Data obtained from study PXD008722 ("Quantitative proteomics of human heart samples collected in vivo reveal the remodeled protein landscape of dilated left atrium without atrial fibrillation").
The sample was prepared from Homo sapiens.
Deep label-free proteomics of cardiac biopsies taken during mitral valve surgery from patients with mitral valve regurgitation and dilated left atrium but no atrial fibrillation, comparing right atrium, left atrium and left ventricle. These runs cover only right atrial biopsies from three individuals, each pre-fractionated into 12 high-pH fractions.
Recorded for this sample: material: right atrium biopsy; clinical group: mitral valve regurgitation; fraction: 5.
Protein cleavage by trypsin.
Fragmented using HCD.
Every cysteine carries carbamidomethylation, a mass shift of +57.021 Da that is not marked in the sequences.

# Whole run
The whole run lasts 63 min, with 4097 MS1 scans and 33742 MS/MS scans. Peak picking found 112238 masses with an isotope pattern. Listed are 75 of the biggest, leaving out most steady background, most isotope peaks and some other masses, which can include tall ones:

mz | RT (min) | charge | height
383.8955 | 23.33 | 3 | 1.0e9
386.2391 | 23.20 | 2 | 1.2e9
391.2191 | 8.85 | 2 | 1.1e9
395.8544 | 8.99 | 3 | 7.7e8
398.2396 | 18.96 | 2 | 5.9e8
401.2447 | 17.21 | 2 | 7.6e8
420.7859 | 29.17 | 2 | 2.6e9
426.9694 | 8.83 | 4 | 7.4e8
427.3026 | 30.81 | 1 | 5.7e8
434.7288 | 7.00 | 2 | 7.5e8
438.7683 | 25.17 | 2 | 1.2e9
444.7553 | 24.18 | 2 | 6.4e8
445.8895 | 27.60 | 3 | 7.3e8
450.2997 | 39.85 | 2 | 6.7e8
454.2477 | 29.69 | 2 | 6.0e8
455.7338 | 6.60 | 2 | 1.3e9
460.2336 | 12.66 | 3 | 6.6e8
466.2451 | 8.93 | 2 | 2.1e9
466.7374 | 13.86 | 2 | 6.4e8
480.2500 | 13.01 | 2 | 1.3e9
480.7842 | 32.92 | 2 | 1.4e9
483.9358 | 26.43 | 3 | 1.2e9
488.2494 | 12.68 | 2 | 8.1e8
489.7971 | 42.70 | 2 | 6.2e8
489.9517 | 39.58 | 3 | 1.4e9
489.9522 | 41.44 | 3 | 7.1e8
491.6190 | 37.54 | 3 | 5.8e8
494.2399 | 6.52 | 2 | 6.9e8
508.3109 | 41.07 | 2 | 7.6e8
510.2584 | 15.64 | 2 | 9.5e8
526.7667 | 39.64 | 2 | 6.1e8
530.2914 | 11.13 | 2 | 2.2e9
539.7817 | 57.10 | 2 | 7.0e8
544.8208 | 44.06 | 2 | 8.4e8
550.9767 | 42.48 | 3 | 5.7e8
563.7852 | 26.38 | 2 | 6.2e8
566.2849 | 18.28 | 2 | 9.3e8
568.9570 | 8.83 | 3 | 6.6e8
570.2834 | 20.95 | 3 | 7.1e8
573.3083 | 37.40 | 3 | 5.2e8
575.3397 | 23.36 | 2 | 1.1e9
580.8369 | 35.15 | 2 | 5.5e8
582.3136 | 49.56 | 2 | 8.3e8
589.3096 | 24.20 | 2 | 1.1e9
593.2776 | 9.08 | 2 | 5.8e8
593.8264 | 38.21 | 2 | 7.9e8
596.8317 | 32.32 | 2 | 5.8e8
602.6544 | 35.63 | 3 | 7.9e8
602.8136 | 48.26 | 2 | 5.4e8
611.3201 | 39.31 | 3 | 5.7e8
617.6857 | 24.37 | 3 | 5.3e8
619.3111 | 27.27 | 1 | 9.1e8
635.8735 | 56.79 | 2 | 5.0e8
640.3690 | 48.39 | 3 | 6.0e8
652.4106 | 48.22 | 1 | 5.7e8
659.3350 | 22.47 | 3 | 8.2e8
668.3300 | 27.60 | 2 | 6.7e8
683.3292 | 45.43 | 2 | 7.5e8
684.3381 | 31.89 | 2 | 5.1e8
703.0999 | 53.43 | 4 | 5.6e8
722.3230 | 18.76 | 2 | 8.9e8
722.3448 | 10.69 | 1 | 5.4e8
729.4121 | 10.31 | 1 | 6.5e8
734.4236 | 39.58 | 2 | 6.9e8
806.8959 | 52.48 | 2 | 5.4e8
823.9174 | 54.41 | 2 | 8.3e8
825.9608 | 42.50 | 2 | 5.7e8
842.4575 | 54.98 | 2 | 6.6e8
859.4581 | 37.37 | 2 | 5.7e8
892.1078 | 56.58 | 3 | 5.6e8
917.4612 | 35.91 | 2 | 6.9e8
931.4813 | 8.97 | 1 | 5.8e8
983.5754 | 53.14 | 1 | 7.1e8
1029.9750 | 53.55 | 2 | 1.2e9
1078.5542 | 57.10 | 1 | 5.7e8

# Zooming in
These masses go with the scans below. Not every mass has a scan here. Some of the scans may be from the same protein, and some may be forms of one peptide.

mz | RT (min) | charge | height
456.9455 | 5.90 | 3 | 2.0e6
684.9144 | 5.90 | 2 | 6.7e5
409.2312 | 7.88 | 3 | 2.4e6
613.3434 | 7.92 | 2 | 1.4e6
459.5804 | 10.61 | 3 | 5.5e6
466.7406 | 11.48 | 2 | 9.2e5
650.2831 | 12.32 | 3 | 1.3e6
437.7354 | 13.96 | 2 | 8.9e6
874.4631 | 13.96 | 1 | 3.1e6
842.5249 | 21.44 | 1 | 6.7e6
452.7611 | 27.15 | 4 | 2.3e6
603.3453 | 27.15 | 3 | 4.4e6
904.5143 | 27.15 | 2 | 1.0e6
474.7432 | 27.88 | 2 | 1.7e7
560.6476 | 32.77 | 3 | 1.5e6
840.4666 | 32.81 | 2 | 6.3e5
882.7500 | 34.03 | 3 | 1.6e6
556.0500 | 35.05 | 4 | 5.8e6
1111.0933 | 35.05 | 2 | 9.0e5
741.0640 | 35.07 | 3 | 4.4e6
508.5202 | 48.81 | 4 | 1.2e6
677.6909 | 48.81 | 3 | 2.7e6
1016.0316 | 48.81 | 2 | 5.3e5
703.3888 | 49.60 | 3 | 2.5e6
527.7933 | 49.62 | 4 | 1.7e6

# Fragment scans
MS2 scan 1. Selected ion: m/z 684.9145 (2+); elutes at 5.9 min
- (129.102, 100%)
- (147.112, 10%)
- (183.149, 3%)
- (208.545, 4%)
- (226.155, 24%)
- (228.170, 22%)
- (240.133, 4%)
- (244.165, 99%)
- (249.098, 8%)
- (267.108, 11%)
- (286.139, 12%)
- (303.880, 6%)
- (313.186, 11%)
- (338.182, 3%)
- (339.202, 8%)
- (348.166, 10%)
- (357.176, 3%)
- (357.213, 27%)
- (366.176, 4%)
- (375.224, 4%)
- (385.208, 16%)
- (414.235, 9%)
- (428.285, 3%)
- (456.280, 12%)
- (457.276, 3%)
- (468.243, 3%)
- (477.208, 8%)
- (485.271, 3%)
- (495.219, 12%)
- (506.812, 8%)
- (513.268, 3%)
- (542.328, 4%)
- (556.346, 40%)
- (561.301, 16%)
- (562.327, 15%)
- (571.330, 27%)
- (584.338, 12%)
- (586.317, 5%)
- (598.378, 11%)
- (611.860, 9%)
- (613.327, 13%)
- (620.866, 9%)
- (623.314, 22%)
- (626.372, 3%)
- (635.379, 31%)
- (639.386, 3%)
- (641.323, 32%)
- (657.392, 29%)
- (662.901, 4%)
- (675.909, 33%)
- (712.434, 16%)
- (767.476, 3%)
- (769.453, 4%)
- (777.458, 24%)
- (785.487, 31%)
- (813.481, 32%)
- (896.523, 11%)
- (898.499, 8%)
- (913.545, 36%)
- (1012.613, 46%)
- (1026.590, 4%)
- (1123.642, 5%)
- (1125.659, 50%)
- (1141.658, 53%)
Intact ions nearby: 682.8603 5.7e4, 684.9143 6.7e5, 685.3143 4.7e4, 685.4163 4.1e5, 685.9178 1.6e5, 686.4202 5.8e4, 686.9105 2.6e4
Peptide: VKEVQKTPSKPK
Confidence in the match: firm
Protein: Triadin (TRDN, Q13061)
Interpreted peaks:
| m/z | ion |
|---|---|
| 129.102 | y1-H2O |
| 244.165 | y2 |
| 1141.658 | y10 |
| 1125.659 | b10 |
| 1012.613 | y9 |
| 556.346 | y5 |
| 913.545 | y8 |
| 675.909 | prec-H2O++ |
| 813.481 | b7 |
| 635.379 | y11++ |
| 785.487 | y7 |
| 657.392 | y6 |
| 357.213 | b3 |
| 571.330 | y10++ |
| 226.155 | y2-H2O |
| 228.170 | b2 |
| 712.434 | b6 |
| 562.327 | y10-H2O++ |
| 584.338 | b5 |
| 456.280 | b4 |
| 286.139 | int. TPS |
| 896.523 | y8-NH3 |
| 313.186 | int. PSK |
| 147.112 | y1 |
| 414.235 | int. KTPS |
| 611.860 | b11++ |
| 339.202 | b3-H2O |
| 506.812 | y9++ |
| 1123.642 | y10-H2O |
| 457.276 | y8++ |
| 639.386 | y6-H2O |
| 767.476 | y7-H2O |
| 485.271 | int. KEVQ |
| 357.176 | int. EVQ |
| 428.285 | a4 |
| 626.372 | y11-H2O++ |

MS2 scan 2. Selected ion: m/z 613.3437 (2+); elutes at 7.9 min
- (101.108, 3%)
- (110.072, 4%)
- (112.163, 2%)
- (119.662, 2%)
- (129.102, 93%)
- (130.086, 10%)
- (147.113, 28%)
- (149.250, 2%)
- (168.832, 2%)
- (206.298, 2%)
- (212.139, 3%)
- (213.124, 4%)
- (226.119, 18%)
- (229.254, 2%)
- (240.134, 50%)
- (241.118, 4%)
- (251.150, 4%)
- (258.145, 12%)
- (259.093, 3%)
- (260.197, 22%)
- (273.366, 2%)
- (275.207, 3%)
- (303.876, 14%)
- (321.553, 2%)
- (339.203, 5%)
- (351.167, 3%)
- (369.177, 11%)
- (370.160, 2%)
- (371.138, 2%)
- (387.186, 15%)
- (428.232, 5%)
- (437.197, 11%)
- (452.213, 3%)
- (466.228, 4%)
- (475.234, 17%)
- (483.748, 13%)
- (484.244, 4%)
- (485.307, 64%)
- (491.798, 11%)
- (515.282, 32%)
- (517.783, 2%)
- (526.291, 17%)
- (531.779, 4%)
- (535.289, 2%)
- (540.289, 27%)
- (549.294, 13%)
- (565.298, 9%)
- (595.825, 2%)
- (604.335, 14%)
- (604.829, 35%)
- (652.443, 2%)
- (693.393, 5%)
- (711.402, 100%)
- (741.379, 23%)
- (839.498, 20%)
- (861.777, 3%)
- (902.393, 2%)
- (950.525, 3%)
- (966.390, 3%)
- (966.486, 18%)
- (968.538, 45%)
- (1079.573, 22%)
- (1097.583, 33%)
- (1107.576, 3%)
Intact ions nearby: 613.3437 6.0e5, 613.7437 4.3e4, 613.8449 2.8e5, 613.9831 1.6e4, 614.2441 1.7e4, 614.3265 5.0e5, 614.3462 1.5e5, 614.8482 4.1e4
Peptide: KEEKPEPQIK
Confidence in the match: firm
Protein: Triadin (TRDN, Q13061)
Interpreted peaks:
| m/z | ion |
|---|---|
| 711.402 | y6 |
| 129.102 | y1-H2O |
| 485.307 | y4 |
| 240.134 | b2-H2O |
| 968.538 | y8 |
| 604.829 | prec-NH3++ |
| 1097.583 | y9 |
| 515.282 | b4 |
| 147.113 | y1 |
| 540.289 | b9++ |
| 741.379 | b6 |
| 260.197 | y2 |
| 1079.573 | b9 |
| 839.498 | y7 |
| 966.486 | b8 |
| 226.119 | int. PQ |
| 475.234 | b8-NH3++ |
| 387.186 | b3 |
| 604.335 | prec-H2O++ |
| 549.294 | y9++ |
| 483.748 | b8++ |
| 258.145 | b2 |
| 369.177 | b3-H2O |
| 130.086 | y1-NH3 |
| 565.298 | int. PEPQI |
| 339.203 | int. PQI |
| 693.393 | y6-H2O |
| 241.118 | b2-NH3 |
| 531.779 | b9-NH3++ |
| 101.108 | a1 |
| 259.093 | int. EE |
| 950.525 | y8-H2O |
| 452.213 | int. PEPQ |
| 370.160 | b3-NH3 |

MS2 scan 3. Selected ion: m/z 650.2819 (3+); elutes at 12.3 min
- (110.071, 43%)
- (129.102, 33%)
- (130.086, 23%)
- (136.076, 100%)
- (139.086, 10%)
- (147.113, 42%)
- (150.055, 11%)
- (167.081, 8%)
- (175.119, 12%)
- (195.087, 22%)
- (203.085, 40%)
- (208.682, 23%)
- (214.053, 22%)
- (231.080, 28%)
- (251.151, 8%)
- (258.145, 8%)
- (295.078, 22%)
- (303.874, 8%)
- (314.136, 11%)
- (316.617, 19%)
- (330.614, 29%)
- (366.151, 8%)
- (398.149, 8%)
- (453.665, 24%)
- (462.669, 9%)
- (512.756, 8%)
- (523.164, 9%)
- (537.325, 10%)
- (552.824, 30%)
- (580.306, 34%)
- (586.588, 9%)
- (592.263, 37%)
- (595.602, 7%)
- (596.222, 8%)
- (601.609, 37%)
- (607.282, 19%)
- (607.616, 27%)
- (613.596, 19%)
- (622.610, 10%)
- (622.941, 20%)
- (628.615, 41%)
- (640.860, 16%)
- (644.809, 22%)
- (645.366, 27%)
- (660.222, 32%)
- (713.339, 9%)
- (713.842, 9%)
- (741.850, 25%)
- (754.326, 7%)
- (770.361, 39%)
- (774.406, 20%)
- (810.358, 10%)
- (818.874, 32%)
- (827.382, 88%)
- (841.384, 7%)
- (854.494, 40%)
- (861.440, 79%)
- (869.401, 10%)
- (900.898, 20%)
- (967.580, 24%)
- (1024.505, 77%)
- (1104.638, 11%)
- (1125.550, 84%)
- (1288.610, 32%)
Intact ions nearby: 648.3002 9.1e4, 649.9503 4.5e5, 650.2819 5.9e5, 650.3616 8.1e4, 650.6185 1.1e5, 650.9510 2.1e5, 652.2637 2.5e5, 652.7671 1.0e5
Peptide: unidentified

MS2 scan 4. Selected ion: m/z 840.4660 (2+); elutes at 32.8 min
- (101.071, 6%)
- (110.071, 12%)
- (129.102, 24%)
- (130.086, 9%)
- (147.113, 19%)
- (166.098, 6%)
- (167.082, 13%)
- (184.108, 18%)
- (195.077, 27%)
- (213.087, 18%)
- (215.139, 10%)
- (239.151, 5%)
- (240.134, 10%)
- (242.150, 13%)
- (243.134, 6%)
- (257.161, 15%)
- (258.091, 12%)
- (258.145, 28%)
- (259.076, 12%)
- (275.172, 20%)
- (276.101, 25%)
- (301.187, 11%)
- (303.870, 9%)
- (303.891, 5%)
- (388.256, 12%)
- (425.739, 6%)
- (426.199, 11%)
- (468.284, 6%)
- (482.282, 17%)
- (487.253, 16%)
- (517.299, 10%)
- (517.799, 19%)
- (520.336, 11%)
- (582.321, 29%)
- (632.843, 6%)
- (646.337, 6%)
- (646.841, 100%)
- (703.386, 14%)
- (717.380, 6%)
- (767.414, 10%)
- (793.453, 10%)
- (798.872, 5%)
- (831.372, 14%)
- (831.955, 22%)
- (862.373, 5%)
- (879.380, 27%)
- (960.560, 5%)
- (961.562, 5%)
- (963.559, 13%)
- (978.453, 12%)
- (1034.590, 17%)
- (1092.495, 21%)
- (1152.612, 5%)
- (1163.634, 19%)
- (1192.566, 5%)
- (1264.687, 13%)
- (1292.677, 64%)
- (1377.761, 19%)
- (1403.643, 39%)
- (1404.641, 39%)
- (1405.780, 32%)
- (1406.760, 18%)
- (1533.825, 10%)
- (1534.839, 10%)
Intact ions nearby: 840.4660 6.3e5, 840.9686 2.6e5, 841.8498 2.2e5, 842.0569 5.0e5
Peptide: RILHCLGLAEEIQK
Confidence in the match: firm
Protein: Biliverdin reductase A (BLVRA, P53004)
Interpreted peaks:
| m/z | ion |
|---|---|
| 646.841 | b11++ |
| 1292.677 | b11 |
| 1405.780 | b12 |
| 582.321 | b10++ |
| 258.145 | y2-NH3 |
| 129.102 | y1-H2O |
| 831.955 | prec-NH3++ |
| 275.172 | y2 |
| 1163.634 | b10 |
| 517.799 | b9++ |
| 147.113 | y1 |
| 1377.761 | a12 |
| 1034.590 | b9 |
| 482.282 | b8++ |
| 257.161 | y2-H2O |
| 703.386 | b12++ |
| 242.150 | int. IQ |
| 1264.687 | a11 |
| 963.559 | b8 |
| 388.256 | y3 |
| 110.071 | immonium H |
| 520.336 | b4 |
| 517.299 | y4 |
| 215.139 | int. EI-CO |
| 1534.839 | b13 iso1 |
| 767.414 | b13++ |
| 793.453 | b6 |
| 1533.825 | b13 |
| 130.086 | y1-NH3 |
| 101.071 | immonium Q |
| 425.739 | b7++ |
| 717.380 | y6 |
| 646.337 | y5 |
| 243.134 | int. EI |

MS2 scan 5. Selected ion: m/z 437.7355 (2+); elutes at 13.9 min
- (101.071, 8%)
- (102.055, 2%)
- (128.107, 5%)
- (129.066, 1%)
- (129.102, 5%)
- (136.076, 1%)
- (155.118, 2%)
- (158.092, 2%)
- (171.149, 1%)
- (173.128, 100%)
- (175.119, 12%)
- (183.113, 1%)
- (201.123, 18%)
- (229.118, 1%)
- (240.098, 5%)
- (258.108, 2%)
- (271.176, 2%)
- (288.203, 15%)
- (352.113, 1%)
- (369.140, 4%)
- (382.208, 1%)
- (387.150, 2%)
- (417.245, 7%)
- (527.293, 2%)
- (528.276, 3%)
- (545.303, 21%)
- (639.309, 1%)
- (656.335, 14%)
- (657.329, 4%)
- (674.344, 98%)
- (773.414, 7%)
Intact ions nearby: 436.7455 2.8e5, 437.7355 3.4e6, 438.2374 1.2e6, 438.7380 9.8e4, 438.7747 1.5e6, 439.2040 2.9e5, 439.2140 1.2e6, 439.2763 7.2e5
Peptide: TVEQEIR
Confidence in the match: firm
Protein: Triadin (TRDN, Q13061) (or a close relative)
Interpreted peaks:
| m/z | ion |
|---|---|
| 173.128 | a2 |
| 674.344 | y5 |
| 545.303 | y4 |
| 201.123 | b2 |
| 288.203 | y2 |
| 656.335 | y5-H2O |
| 175.119 | y1 |
| 101.071 | immonium Q |
| 773.414 | y6 |
| 417.245 | y3 |
| 240.098 | int. EQ-H2O |
| 369.140 | int. EQE-H2O |
| 528.276 | y4-NH3 |
| 271.176 | y2-NH3 |
| 387.150 | int. EQE |
| 158.092 | y1-NH3 |
| 527.293 | y4-H2O |
| 258.108 | int. EQ |
| 102.055 | immonium E |
| 229.118 | int. VE |
| 183.113 | b2-H2O |

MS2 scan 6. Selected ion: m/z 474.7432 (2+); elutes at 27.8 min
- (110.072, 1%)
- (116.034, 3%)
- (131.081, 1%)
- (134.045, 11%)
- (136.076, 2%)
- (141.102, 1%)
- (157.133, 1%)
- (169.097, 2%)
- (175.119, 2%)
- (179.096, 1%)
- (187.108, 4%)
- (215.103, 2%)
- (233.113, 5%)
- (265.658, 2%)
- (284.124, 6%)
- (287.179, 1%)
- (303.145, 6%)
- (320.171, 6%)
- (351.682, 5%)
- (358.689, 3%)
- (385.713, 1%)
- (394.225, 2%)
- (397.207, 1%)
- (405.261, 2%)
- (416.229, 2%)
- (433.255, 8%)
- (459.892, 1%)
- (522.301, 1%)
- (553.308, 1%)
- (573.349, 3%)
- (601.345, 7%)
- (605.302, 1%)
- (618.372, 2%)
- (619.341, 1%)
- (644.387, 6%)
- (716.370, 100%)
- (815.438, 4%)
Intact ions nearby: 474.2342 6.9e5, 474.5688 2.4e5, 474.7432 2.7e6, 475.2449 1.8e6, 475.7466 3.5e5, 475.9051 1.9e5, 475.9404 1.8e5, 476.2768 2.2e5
Peptide: no reliable match

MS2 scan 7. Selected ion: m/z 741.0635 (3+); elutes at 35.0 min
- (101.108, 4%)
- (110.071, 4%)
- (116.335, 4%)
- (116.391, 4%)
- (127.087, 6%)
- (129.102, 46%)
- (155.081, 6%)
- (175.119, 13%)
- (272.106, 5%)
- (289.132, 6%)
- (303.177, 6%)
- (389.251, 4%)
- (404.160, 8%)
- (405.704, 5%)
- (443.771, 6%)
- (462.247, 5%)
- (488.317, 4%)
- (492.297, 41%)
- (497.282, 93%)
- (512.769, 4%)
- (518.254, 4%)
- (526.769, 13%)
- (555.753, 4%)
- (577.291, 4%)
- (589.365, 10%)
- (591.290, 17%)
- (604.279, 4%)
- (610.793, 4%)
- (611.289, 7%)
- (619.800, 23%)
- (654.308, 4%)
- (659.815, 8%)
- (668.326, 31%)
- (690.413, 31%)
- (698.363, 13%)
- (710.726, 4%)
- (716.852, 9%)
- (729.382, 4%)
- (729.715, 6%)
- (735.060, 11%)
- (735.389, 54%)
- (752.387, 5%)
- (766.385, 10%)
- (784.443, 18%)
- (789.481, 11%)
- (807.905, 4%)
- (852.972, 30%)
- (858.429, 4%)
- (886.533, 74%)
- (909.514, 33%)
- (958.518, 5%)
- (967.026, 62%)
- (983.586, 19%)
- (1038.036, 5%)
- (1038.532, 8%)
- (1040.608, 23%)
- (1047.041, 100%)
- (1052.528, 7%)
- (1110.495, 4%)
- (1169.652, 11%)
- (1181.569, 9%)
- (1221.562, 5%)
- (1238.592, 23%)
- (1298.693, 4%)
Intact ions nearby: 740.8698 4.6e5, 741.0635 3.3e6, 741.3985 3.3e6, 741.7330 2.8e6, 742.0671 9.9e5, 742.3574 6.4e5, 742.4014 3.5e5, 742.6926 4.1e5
Peptide: KCDLHRLEEGPPVTTVLTR
Confidence in the match: firm
Protein: Pyruvate dehydrogenase E1 component subunit alpha, somatic form, mitochondrial (PDHA1, P08559)
Interpreted peaks:
| m/z | ion |
|---|---|
| 1047.041 | y18++ |
| 886.533 | y8 |
| 967.026 | y17++ |
| 735.389 | prec-NH3+++ |
| 492.297 | y9++ |
| 909.514 | y16++ |
| 690.413 | y6 |
| 668.326 | b11++ |
| 852.972 | y15++ |
| 619.800 | b10++ |
| 1040.608 | y10 |
| 1238.592 | b10 |
| 983.586 | y9 |
| 784.443 | y14++ |
| 591.290 | b9++ |
| 698.363 | y18+++ |
| 526.769 | b8++ |
| 175.119 | y1 |
| 789.481 | y7 |
| 735.060 | prec-H2O+++ |
| 1169.652 | y11 |
| 589.365 | y5 |
| 766.385 | b13++ |
| 716.852 | b12++ |
| 1181.569 | b9 |
| 659.815 | b11-NH3++ |
| 1038.532 | y18-NH3++ |
| 404.160 | b3 |
| 1052.528 | b8 |
| 611.289 | b10-NH3++ |
| 289.132 | b2 |
| 443.771 | y8++ |
| 155.081 | int. GP |
| 127.087 | int. GP-CO |
| 405.704 | b6++ |
| 958.518 | y17-NH3++ |
| 462.247 | b7++ |
| 1221.562 | b10-NH3 |
| 1038.036 | y18-H2O++ |
| 272.106 | b2-NH3 |
| 858.429 | b15-H2O++ |
| 518.254 | b8-NH3++ |
| 654.308 | b5 |
| 110.071 | immonium H |
| 1298.693 | y12 |
| 610.793 | b10-H2O++ |
| 389.251 | y3 |
| 101.108 | a1 |
| 488.317 | y4 |
| 807.905 | b14-H2O++ |

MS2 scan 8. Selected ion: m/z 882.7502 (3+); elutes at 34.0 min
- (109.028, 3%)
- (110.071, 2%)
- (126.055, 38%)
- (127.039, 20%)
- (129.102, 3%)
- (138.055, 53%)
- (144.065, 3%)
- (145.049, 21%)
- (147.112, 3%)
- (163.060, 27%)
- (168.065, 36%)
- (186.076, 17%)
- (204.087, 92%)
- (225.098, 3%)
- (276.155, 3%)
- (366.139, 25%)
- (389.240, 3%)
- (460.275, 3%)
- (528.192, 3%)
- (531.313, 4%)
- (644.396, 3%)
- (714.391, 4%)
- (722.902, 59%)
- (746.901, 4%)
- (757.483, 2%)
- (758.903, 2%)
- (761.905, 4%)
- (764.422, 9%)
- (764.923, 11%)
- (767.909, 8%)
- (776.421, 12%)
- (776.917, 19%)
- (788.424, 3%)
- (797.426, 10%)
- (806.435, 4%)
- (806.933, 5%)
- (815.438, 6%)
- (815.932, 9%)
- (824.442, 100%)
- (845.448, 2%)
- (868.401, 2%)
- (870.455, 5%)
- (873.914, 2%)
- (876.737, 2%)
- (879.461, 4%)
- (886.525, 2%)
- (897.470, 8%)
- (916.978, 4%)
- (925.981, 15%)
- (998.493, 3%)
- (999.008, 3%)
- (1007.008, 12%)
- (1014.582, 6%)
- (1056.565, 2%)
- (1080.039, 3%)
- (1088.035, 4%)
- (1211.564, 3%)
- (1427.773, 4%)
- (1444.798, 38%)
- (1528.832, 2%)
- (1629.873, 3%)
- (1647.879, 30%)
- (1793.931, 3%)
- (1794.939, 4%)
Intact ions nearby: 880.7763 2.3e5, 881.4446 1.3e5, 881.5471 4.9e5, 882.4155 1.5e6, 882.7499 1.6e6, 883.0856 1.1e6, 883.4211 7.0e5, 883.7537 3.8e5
Peptide: N(+1200.43)STKQEILAALEK as its M+1 isotope
Confidence in the match: good
Protein: Prosaposin (PSAP, P07602)
Interpreted peaks:
| m/z | ion |
|---|---|
| 824.442 | Y1++ |
| 204.087 | ox HexNAc |
| 722.902 | Y0++ |
| 138.055 | ox HexNAc fragment |
| 1444.798 | Y0 |
| 168.065 | ox HexNAc-2H2O |
| 1647.879 | Y1 |
| 366.139 | ox HexHexNAc |
| 186.076 | ox HexNAc-H2O |
| 925.981 | Y2++ |
| 1007.008 | Y3++ |
| 897.470 | b8-NH3 |
| 1014.582 | y9 |
| 1794.939 | Y1+Fuc iso1 |
| 531.313 | y5 |
| 1088.035 | Y4++ |
| 129.102 | y1-H2O |
| 389.240 | y3 |
| 1793.931 | Y1+Fuc |
| 147.112 | y1 |
| 644.396 | y6 |
| 460.275 | y4 |
| 276.155 | y2 |
| 144.065 | ox HexNAc fragment |
| 528.192 | ox Hex2HexNAc |
| 999.008 | Y2+Fuc++ |
| 1056.565 | b10 |
| 886.525 | y8 |
| 757.483 | y7 |

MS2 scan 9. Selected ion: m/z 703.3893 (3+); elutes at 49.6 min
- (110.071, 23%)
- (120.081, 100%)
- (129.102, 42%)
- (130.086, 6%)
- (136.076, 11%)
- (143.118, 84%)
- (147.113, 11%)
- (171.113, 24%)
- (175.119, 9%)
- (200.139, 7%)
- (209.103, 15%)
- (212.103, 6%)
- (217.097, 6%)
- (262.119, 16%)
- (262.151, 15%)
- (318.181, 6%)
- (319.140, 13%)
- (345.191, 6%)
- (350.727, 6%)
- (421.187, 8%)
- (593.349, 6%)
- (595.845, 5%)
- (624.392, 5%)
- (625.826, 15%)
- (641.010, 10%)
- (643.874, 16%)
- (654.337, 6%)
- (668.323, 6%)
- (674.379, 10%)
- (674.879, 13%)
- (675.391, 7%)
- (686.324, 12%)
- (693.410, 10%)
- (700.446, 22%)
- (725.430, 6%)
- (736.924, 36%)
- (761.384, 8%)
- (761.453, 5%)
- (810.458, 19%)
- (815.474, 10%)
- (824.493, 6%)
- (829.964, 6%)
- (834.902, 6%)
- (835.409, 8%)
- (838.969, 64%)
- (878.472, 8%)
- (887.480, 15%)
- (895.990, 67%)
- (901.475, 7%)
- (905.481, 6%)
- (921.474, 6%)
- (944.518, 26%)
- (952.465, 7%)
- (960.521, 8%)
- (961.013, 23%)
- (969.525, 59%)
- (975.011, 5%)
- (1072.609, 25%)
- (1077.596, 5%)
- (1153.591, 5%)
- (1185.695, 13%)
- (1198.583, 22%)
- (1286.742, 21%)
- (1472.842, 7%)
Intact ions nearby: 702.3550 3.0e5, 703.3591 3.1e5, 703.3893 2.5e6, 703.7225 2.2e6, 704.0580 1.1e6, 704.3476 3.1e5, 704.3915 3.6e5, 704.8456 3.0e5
Peptide: GIFNGFSVTLKEDGVRGLAK
Confidence in the match: firm
Protein: Solute carrier family 25 member 3 (SLC25A3, Q00325)
Interpreted peaks:
| m/z | ion |
|---|---|
| 120.081 | immonium F |
| 143.118 | a2 |
| 895.990 | y17++ |
| 838.969 | y16++ |
| 969.525 | y18++ |
| 129.102 | y1-H2O |
| 736.924 | y14++ |
| 944.518 | y9 |
| 1072.609 | y10 |
| 171.113 | b2 |
| 961.013 | y18-NH3++ |
| 700.446 | y7 |
| 1286.742 | y12 |
| 810.458 | y15++ |
| 262.119 | int. FN |
| 643.874 | y12++ |
| 887.480 | y17-NH3++ |
| 1185.695 | y11 |
| 319.140 | int. FNG |
| 147.113 | y1 |
| 693.410 | y13++ |
| 815.474 | y8 |
| 960.521 | y18-H2O++ |
| 200.139 | y2-H2O |
| 1472.842 | y14 |
| 593.349 | y11++ |
| 130.086 | y1-NH3 |
| 829.964 | y16-H2O++ |
| 318.181 | b3 |
| 350.727 | y7++ |

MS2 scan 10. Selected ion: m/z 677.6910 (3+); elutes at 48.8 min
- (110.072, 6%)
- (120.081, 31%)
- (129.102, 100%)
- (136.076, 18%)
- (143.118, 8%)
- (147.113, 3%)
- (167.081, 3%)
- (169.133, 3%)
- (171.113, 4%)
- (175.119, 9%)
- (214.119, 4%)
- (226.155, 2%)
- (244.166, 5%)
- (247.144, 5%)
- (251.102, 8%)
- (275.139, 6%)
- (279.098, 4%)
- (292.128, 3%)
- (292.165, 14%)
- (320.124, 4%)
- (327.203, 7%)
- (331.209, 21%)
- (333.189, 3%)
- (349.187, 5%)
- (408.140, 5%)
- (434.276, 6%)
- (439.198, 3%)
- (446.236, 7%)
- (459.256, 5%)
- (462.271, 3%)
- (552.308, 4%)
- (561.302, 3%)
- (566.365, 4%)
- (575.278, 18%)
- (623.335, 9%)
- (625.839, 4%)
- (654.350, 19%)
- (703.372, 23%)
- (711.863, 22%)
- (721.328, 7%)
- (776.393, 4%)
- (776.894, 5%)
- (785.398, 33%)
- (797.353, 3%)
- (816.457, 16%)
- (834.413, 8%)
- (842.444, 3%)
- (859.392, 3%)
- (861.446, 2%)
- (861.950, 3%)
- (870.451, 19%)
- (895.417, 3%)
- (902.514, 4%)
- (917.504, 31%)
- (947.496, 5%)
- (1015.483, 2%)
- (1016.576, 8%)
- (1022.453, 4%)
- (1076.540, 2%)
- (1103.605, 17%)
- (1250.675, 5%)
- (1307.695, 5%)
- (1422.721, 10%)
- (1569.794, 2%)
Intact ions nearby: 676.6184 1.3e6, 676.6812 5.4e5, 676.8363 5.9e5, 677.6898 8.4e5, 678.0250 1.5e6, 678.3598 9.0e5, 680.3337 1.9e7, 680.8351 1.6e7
Peptide: YKGIFN(+0.98)GFSVTLKEDGVR
Confidence in the match: firm
Protein: Solute carrier family 25 member 3 (SLC25A3, Q00325)
Interpreted peaks:
| m/z | ion |
|---|---|
| 785.398 | y14++ |
| 917.504 | y8 |
| 120.081 | immonium F |
| 703.372 | y6 |
| 711.863 | y13++ |
| 331.209 | y3 |
| 870.451 | y16++ |
| 654.350 | y12++ |
| 136.076 | immonium Y |
| 575.278 | y5 |
| 1103.605 | y10 |
| 816.457 | y7 |
| 292.165 | b2 |
| 1422.721 | y13 |
| 623.335 | y17+++ |
| 175.119 | y1 |
| 1016.576 | y9 |
| 143.118 | int. GI-CO |
| 446.236 | y4 |
| 434.276 | a4 |
| 275.139 | b2-NH3 |
| 349.187 | b3 |
| 776.894 | y14-H2O++ iso1 |
| 1250.675 | y11 |
| 459.256 | y8++ |
| 1307.695 | y12 |
| 625.839 | y11++ |
| 776.393 | y14-H2O++ |
| 320.124 | int. FN(+0.98)G |
| 171.113 | int. GI |
| 552.308 | y10++ |
| 292.128 | int. GFS |
| 861.950 | y16-H2O++ iso1 |
| 462.271 | b4 |
| 1569.794 | y14 |
| 861.446 | y16-H2O++ |
| 1015.483 | b9 |

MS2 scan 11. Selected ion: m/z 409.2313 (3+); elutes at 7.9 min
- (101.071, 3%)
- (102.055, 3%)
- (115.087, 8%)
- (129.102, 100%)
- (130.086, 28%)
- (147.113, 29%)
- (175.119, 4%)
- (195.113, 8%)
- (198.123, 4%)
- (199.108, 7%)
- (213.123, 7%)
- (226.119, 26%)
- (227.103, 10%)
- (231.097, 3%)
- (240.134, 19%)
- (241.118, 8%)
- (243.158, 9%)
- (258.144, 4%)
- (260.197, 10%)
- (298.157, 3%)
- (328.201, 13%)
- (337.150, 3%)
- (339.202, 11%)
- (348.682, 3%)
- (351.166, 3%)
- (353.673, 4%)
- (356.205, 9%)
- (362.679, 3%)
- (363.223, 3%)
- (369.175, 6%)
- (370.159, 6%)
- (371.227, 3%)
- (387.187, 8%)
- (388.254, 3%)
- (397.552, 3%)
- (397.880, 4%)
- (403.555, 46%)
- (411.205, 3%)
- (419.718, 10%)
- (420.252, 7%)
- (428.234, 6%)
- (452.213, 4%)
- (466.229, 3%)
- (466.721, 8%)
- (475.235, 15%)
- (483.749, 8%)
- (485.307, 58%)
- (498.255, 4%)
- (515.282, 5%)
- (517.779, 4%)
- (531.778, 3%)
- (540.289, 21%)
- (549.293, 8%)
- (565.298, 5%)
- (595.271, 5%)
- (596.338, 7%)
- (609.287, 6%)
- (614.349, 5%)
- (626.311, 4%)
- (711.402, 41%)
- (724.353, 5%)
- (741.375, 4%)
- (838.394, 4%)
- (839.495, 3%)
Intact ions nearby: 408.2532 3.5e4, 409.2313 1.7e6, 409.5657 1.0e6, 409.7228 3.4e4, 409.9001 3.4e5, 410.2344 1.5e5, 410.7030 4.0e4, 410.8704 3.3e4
The same neutral mass as scan 2, in a different charge state and at about the same time. The peaks in common include scan 2's b8++, b9++, y1, y2, y4, y6, y7 and y9++.
Peptide: KEEKPEPQIK
Confidence in the match: firm
Protein: Triadin (TRDN, Q13061)
Interpreted peaks:
| m/z | ion |
|---|---|
| 129.102 | y1-H2O |
| 485.307 | y4 |
| 403.555 | prec-NH3+++ |
| 711.402 | y6 |
| 147.113 | y1 |
| 130.086 | y1-NH3 |
| 226.119 | int. PQ |
| 540.289 | b9++ |
| 240.134 | b2-H2O |
| 475.235 | b8-NH3++ |
| 339.202 | int. PQI |
| 260.197 | y2 |
| 419.718 | b7++ |
| 227.103 | int. PE |
| 243.158 | y4++ |
| 356.205 | y6++ |
| 387.187 | b3 |
| 549.293 | y9++ |
| 483.749 | b8++ |
| 241.118 | b2-NH3 |
| 420.252 | y7++ |
| 199.108 | int. PE-CO |
| 596.338 | y5-H2O |
| 369.175 | b3-H2O |
| 370.159 | b3-NH3 |
| 614.349 | y5 |
| 565.298 | int. PEPQI |
| 515.282 | b4 |
| 724.353 | b6-NH3 |
| 498.255 | b4-NH3 |
| 258.144 | b2 |
| 741.375 | b6 |
| 452.213 | int. PEPQ |
| 198.123 | int. PQ-CO |
| 531.778 | b9-NH3++ |
| 101.071 | immonium Q |
| 362.679 | b6-NH3++ |
| 388.254 | y3 |
| 371.227 | y3-NH3 |
| 298.157 | b5-NH3++ |
| 839.495 | y7 |
| 411.205 | b7-NH3++ |
| 102.055 | immonium E |

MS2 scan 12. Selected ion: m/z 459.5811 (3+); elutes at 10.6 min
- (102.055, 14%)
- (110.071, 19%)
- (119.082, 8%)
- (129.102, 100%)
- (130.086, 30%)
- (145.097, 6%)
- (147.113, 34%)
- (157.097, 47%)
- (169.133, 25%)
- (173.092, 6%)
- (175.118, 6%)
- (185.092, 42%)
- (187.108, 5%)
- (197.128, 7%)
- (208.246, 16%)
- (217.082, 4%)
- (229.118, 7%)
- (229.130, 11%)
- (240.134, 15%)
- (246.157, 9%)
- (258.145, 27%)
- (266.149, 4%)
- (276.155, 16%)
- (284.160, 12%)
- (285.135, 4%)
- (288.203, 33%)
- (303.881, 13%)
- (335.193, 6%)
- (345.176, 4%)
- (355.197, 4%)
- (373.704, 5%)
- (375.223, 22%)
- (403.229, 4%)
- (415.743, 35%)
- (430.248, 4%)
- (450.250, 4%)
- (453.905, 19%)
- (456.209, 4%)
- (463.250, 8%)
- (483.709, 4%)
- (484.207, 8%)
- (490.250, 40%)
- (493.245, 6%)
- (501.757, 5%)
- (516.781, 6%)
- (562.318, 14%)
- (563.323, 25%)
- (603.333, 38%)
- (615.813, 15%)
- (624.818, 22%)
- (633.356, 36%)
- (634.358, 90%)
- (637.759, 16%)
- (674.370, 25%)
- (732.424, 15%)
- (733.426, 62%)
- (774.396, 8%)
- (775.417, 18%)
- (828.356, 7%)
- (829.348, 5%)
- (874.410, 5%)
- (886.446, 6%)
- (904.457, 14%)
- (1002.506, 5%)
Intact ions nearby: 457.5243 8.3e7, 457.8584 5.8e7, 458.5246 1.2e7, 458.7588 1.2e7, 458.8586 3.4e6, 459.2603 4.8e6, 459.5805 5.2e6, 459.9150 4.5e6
Peptide: KSEKETAIDVEK
Confidence in the match: firm
Protein: Triadin (TRDN, Q13061)
Interpreted peaks:
| m/z | ion |
|---|---|
| 129.102 | y1-H2O |
| 490.250 | y4 |
| 603.333 | y5 |
| 147.113 | y1 |
| 130.086 | y1-NH3 |
| 258.145 | y2-H2O |
| 674.370 | y6 |
| 375.223 | y3 |
| 624.818 | y11++ |
| 453.905 | prec-NH3+++ |
| 775.417 | y7 |
| 276.155 | y2 |
| 615.813 | b11++ |
| 904.457 | y8 |
| 102.055 | immonium E |
| 774.396 | b7 |
| 516.781 | y9++ |
| 493.245 | b9-NH3++ |
| 886.446 | y8-H2O |
| 173.092 | b3++ |
| 1002.506 | b9 |
| 501.757 | b9++ |
| 345.176 | b3 |

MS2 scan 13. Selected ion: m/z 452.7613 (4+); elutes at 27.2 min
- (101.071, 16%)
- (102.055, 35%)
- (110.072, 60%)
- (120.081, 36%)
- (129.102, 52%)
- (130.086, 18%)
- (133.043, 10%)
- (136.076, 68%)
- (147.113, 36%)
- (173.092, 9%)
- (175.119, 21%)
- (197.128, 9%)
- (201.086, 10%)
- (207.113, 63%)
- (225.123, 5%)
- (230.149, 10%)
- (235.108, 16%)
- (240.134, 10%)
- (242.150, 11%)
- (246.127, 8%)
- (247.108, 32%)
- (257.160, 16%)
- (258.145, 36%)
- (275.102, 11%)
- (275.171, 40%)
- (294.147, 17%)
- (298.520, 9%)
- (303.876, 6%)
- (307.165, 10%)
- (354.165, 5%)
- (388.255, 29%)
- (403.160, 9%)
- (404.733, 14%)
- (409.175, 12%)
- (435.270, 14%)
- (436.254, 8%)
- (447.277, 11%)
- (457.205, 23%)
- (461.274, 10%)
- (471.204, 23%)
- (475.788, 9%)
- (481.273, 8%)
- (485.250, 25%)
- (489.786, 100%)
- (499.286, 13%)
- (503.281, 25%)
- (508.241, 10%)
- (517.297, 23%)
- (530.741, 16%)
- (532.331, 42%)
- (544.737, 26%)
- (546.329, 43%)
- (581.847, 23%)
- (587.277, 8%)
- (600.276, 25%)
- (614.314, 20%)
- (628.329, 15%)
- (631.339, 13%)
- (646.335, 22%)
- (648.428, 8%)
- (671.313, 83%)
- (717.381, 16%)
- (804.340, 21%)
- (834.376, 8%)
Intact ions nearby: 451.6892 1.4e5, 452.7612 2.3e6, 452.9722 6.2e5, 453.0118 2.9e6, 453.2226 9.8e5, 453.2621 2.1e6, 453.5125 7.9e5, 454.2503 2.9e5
Against scan 4, this peptide measures about 128.10 Da heavier. Shared peaks include scan 4's y1, y2, y3, y4, y5 and y6. Shifted by that mass, divided by the ion's charge: scan 4's b4 to 648.428 (b5 here), b7++ to 489.786 (b8++ here), b8++ to 546.329 (b9++ here), b9++ to 581.847 (b10++ here).
Peptide: KRILHCLGLAEEIQK
Confidence in the match: firm
Protein: Biliverdin reductase A (BLVRA, P53004)
Interpreted peaks:
| m/z | ion |
|---|---|
| 489.786 | b8++ |
| 110.072 | immonium H |
| 129.102 | y1-H2O |
| 546.329 | b9++ |
| 275.171 | y2 |
| 258.145 | y2-NH3 |
| 147.113 | y1 |
| 102.055 | immonium E |
| 388.255 | y3 |
| 581.847 | b10++ |
| 517.297 | y4 |
| 646.335 | y5 |
| 130.086 | y1-NH3 |
| 101.071 | immonium Q |
| 257.160 | y2-H2O |
| 717.381 | y6 |
| 628.329 | y5-H2O |
| 404.733 | b6++ |
| 499.286 | y4-H2O |
| 242.150 | int. GLA |
| 461.274 | b7++ |
| 133.043 | immonium C(cam) |
| 648.428 | b5 |
| 481.273 | b8-NH3++ |
Likely also present: AYADFYR, 2+, precursor 453.21. Ions: y1 175.119, b2 235.108, y3 485.250, y4 600.276, y5 671.313, y6 834.376

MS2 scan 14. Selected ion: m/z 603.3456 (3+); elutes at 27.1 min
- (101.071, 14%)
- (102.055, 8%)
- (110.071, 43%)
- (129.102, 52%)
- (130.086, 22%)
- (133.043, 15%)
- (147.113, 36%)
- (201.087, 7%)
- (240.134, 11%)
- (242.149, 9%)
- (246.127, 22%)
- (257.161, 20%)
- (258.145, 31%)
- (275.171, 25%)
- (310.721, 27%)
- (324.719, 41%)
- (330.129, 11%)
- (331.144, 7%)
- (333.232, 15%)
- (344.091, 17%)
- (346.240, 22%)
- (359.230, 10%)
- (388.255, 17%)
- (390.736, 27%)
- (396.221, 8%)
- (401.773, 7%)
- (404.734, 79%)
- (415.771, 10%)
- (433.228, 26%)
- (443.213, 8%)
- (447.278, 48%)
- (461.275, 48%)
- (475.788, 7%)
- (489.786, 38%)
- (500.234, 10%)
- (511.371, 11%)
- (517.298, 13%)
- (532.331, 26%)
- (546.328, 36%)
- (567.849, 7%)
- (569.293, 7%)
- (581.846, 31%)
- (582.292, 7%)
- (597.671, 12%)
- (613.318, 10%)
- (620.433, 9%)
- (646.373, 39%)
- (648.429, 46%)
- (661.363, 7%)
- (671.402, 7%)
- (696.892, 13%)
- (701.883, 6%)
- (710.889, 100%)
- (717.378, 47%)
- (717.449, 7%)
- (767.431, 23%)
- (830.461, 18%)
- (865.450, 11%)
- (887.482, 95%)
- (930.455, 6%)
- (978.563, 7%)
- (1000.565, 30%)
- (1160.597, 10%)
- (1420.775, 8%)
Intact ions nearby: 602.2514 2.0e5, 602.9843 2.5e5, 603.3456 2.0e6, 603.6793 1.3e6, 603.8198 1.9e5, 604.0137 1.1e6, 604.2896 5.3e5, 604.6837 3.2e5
Same neutral mass as scan 13, in a different charge state and at about the same time. Shared peaks include that scan's b8++, b9++, b10++, y1, y2, y3, y4 and y6.
Peptide: KRILHCLGLAEEIQK
Confidence in the match: firm
Protein: Biliverdin reductase A (BLVRA, P53004)
Interpreted peaks:
| m/z | ion |
|---|---|
| 710.889 | b12++ |
| 887.482 | y8 |
| 404.734 | b6++ |
| 129.102 | y1-H2O |
| 461.275 | b7++ |
| 717.378 | y6 |
| 648.429 | b5 |
| 110.071 | immonium H |
| 324.719 | b5++ |
| 646.373 | b11++ |
| 489.786 | b8++ |
| 147.113 | y1 |
| 546.328 | b9++ |
| 258.145 | y2-NH3 |
| 581.846 | b10++ |
| 1000.565 | y9 |
| 275.171 | y2 |
| 767.431 | b13++ |
| 130.086 | y1-NH3 |
| 257.161 | y2-H2O |
| 830.461 | y7 |
| 388.255 | y3 |
| 133.043 | immonium C(cam) |
| 101.071 | immonium Q |
| 517.298 | y4 |
| 597.671 | prec-NH3+++ |
| 330.129 | int. AEE |
| 511.371 | b4 |
| 1160.597 | y10 |
| 500.234 | int. EEIQ |
| 620.433 | a5 |
| 242.149 | int. IQ |
| 396.221 | b6-NH3++ |
| 1420.775 | b12 |
| 443.213 | int. LAEE |
| 102.055 | immonium E |
| 201.087 | int. AE |
| 331.144 | int. CLG |
| 978.563 | b8 |
| 701.883 | b12-H2O++ |

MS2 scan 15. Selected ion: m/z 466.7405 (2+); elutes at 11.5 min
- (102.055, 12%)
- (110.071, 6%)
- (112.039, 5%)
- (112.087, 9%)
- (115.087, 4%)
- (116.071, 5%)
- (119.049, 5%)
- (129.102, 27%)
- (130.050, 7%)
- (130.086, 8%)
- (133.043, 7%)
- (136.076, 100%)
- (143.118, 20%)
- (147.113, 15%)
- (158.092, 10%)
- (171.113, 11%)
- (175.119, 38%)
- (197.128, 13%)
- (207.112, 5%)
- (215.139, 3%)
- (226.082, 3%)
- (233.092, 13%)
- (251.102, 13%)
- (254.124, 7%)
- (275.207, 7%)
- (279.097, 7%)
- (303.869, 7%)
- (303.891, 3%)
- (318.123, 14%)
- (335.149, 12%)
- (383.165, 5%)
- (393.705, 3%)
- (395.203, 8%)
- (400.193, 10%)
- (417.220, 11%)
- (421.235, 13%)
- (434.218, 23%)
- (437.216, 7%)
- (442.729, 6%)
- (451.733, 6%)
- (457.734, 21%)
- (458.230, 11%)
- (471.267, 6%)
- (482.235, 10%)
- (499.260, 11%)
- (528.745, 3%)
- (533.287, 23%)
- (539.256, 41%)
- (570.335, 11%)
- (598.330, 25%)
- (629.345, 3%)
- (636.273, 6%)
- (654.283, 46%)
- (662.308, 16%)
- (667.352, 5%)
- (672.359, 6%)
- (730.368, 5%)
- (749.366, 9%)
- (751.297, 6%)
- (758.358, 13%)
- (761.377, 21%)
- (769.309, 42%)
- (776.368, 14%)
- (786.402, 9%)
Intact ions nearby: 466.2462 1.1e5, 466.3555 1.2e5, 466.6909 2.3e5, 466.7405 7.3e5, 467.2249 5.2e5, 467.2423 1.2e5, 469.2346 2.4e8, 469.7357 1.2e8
Peptide: (+42.01)-SNRVVCR
Confidence in the match: firm
Protein: Protein MEMO1 (MEMO1, Q9Y316)
Interpreted peaks:
| m/z | ion |
|---|---|
| 175.119 | y1 |
| 598.330 | b5 |
| 533.287 | y4 |
| 434.218 | y3 |
| 457.734 | prec-H2O++ |
| 318.123 | y2-NH3 |
| 758.358 | b6 |
| 102.055 | a1 |
| 335.149 | y2 |
| 458.230 | prec-NH3++ |
| 570.335 | a5 |
| 499.260 | b4 |
| 482.235 | b4-NH3 |
| 400.193 | b3 |
| 158.092 | y1-NH3 |
| 786.402 | y6-NH3 |
| 112.087 | immonium R-NH3 |
| 133.043 | immonium C(cam) |
| 130.050 | b1 |
| 672.359 | y5-NH3 |
| 471.267 | a4 |
| 383.165 | b3-NH3 |
| 730.368 | a6 |
| 226.082 | b2-H2O |
| 393.705 | y6-NH3++ |

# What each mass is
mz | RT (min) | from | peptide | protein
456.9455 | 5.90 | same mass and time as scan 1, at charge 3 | VKEVQKTPSKPK | TRDN
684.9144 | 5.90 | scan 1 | VKEVQKTPSKPK | TRDN
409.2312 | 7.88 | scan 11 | KEEKPEPQIK | TRDN
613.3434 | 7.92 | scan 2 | KEEKPEPQIK | TRDN
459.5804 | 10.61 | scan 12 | KSEKETAIDVEK | TRDN
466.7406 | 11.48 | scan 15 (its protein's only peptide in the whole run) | (+42.01)-SNRVVCR | MEMO1 (rests on one peptide)
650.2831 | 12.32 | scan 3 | unlabelled | -
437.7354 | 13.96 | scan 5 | TVEQEIR | TRDN (or a close relative)
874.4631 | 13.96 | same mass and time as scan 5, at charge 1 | TVEQEIR | TRDN (or a close relative)
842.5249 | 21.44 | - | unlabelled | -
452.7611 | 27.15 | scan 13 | KRILHCLGLAEEIQK | BLVRA
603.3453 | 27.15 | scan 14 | KRILHCLGLAEEIQK | BLVRA
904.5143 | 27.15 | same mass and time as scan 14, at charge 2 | KRILHCLGLAEEIQK | BLVRA
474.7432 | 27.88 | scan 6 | unlabelled | -
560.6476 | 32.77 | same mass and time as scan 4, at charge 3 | RILHCLGLAEEIQK | BLVRA
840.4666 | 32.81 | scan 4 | RILHCLGLAEEIQK | BLVRA
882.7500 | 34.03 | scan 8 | N(+1200.43)STKQEILAALEK as its M+1 isotope | PSAP
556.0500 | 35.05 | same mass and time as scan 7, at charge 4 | KCDLHRLEEGPPVTTVLTR | PDHA1
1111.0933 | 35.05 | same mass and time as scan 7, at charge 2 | KCDLHRLEEGPPVTTVLTR | PDHA1
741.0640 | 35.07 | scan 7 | KCDLHRLEEGPPVTTVLTR | PDHA1
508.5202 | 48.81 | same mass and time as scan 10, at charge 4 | YKGIFN(+0.98)GFSVTLKEDGVR | SLC25A3
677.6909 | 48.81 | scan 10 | YKGIFN(+0.98)GFSVTLKEDGVR | SLC25A3
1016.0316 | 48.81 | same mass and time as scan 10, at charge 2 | YKGIFN(+0.98)GFSVTLKEDGVR | SLC25A3
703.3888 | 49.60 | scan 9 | GIFNGFSVTLKEDGVRGLAK | SLC25A3
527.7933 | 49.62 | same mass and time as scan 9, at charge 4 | GIFNGFSVTLKEDGVRGLAK | SLC25A3

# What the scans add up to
- Scans 1, 2, 5, 11 and 12: 4 peptides of Triadin (TRDN, Q13061). These scans cover residues 237-248, 338-349, 453-459 and 518-527 of its 729 residues. 1 of the peptides could also come from a close relative.
- Scans 4, 13 and 14: 2 peptides of Biliverdin reductase A (BLVRA, P53004). These scans cover residues 276-290 of its 296 residues.
- Scans 9 and 10: 2 peptides of Solute carrier family 25 member 3 (SLC25A3, Q00325). These scans cover residues 100-121 of its 362 residues.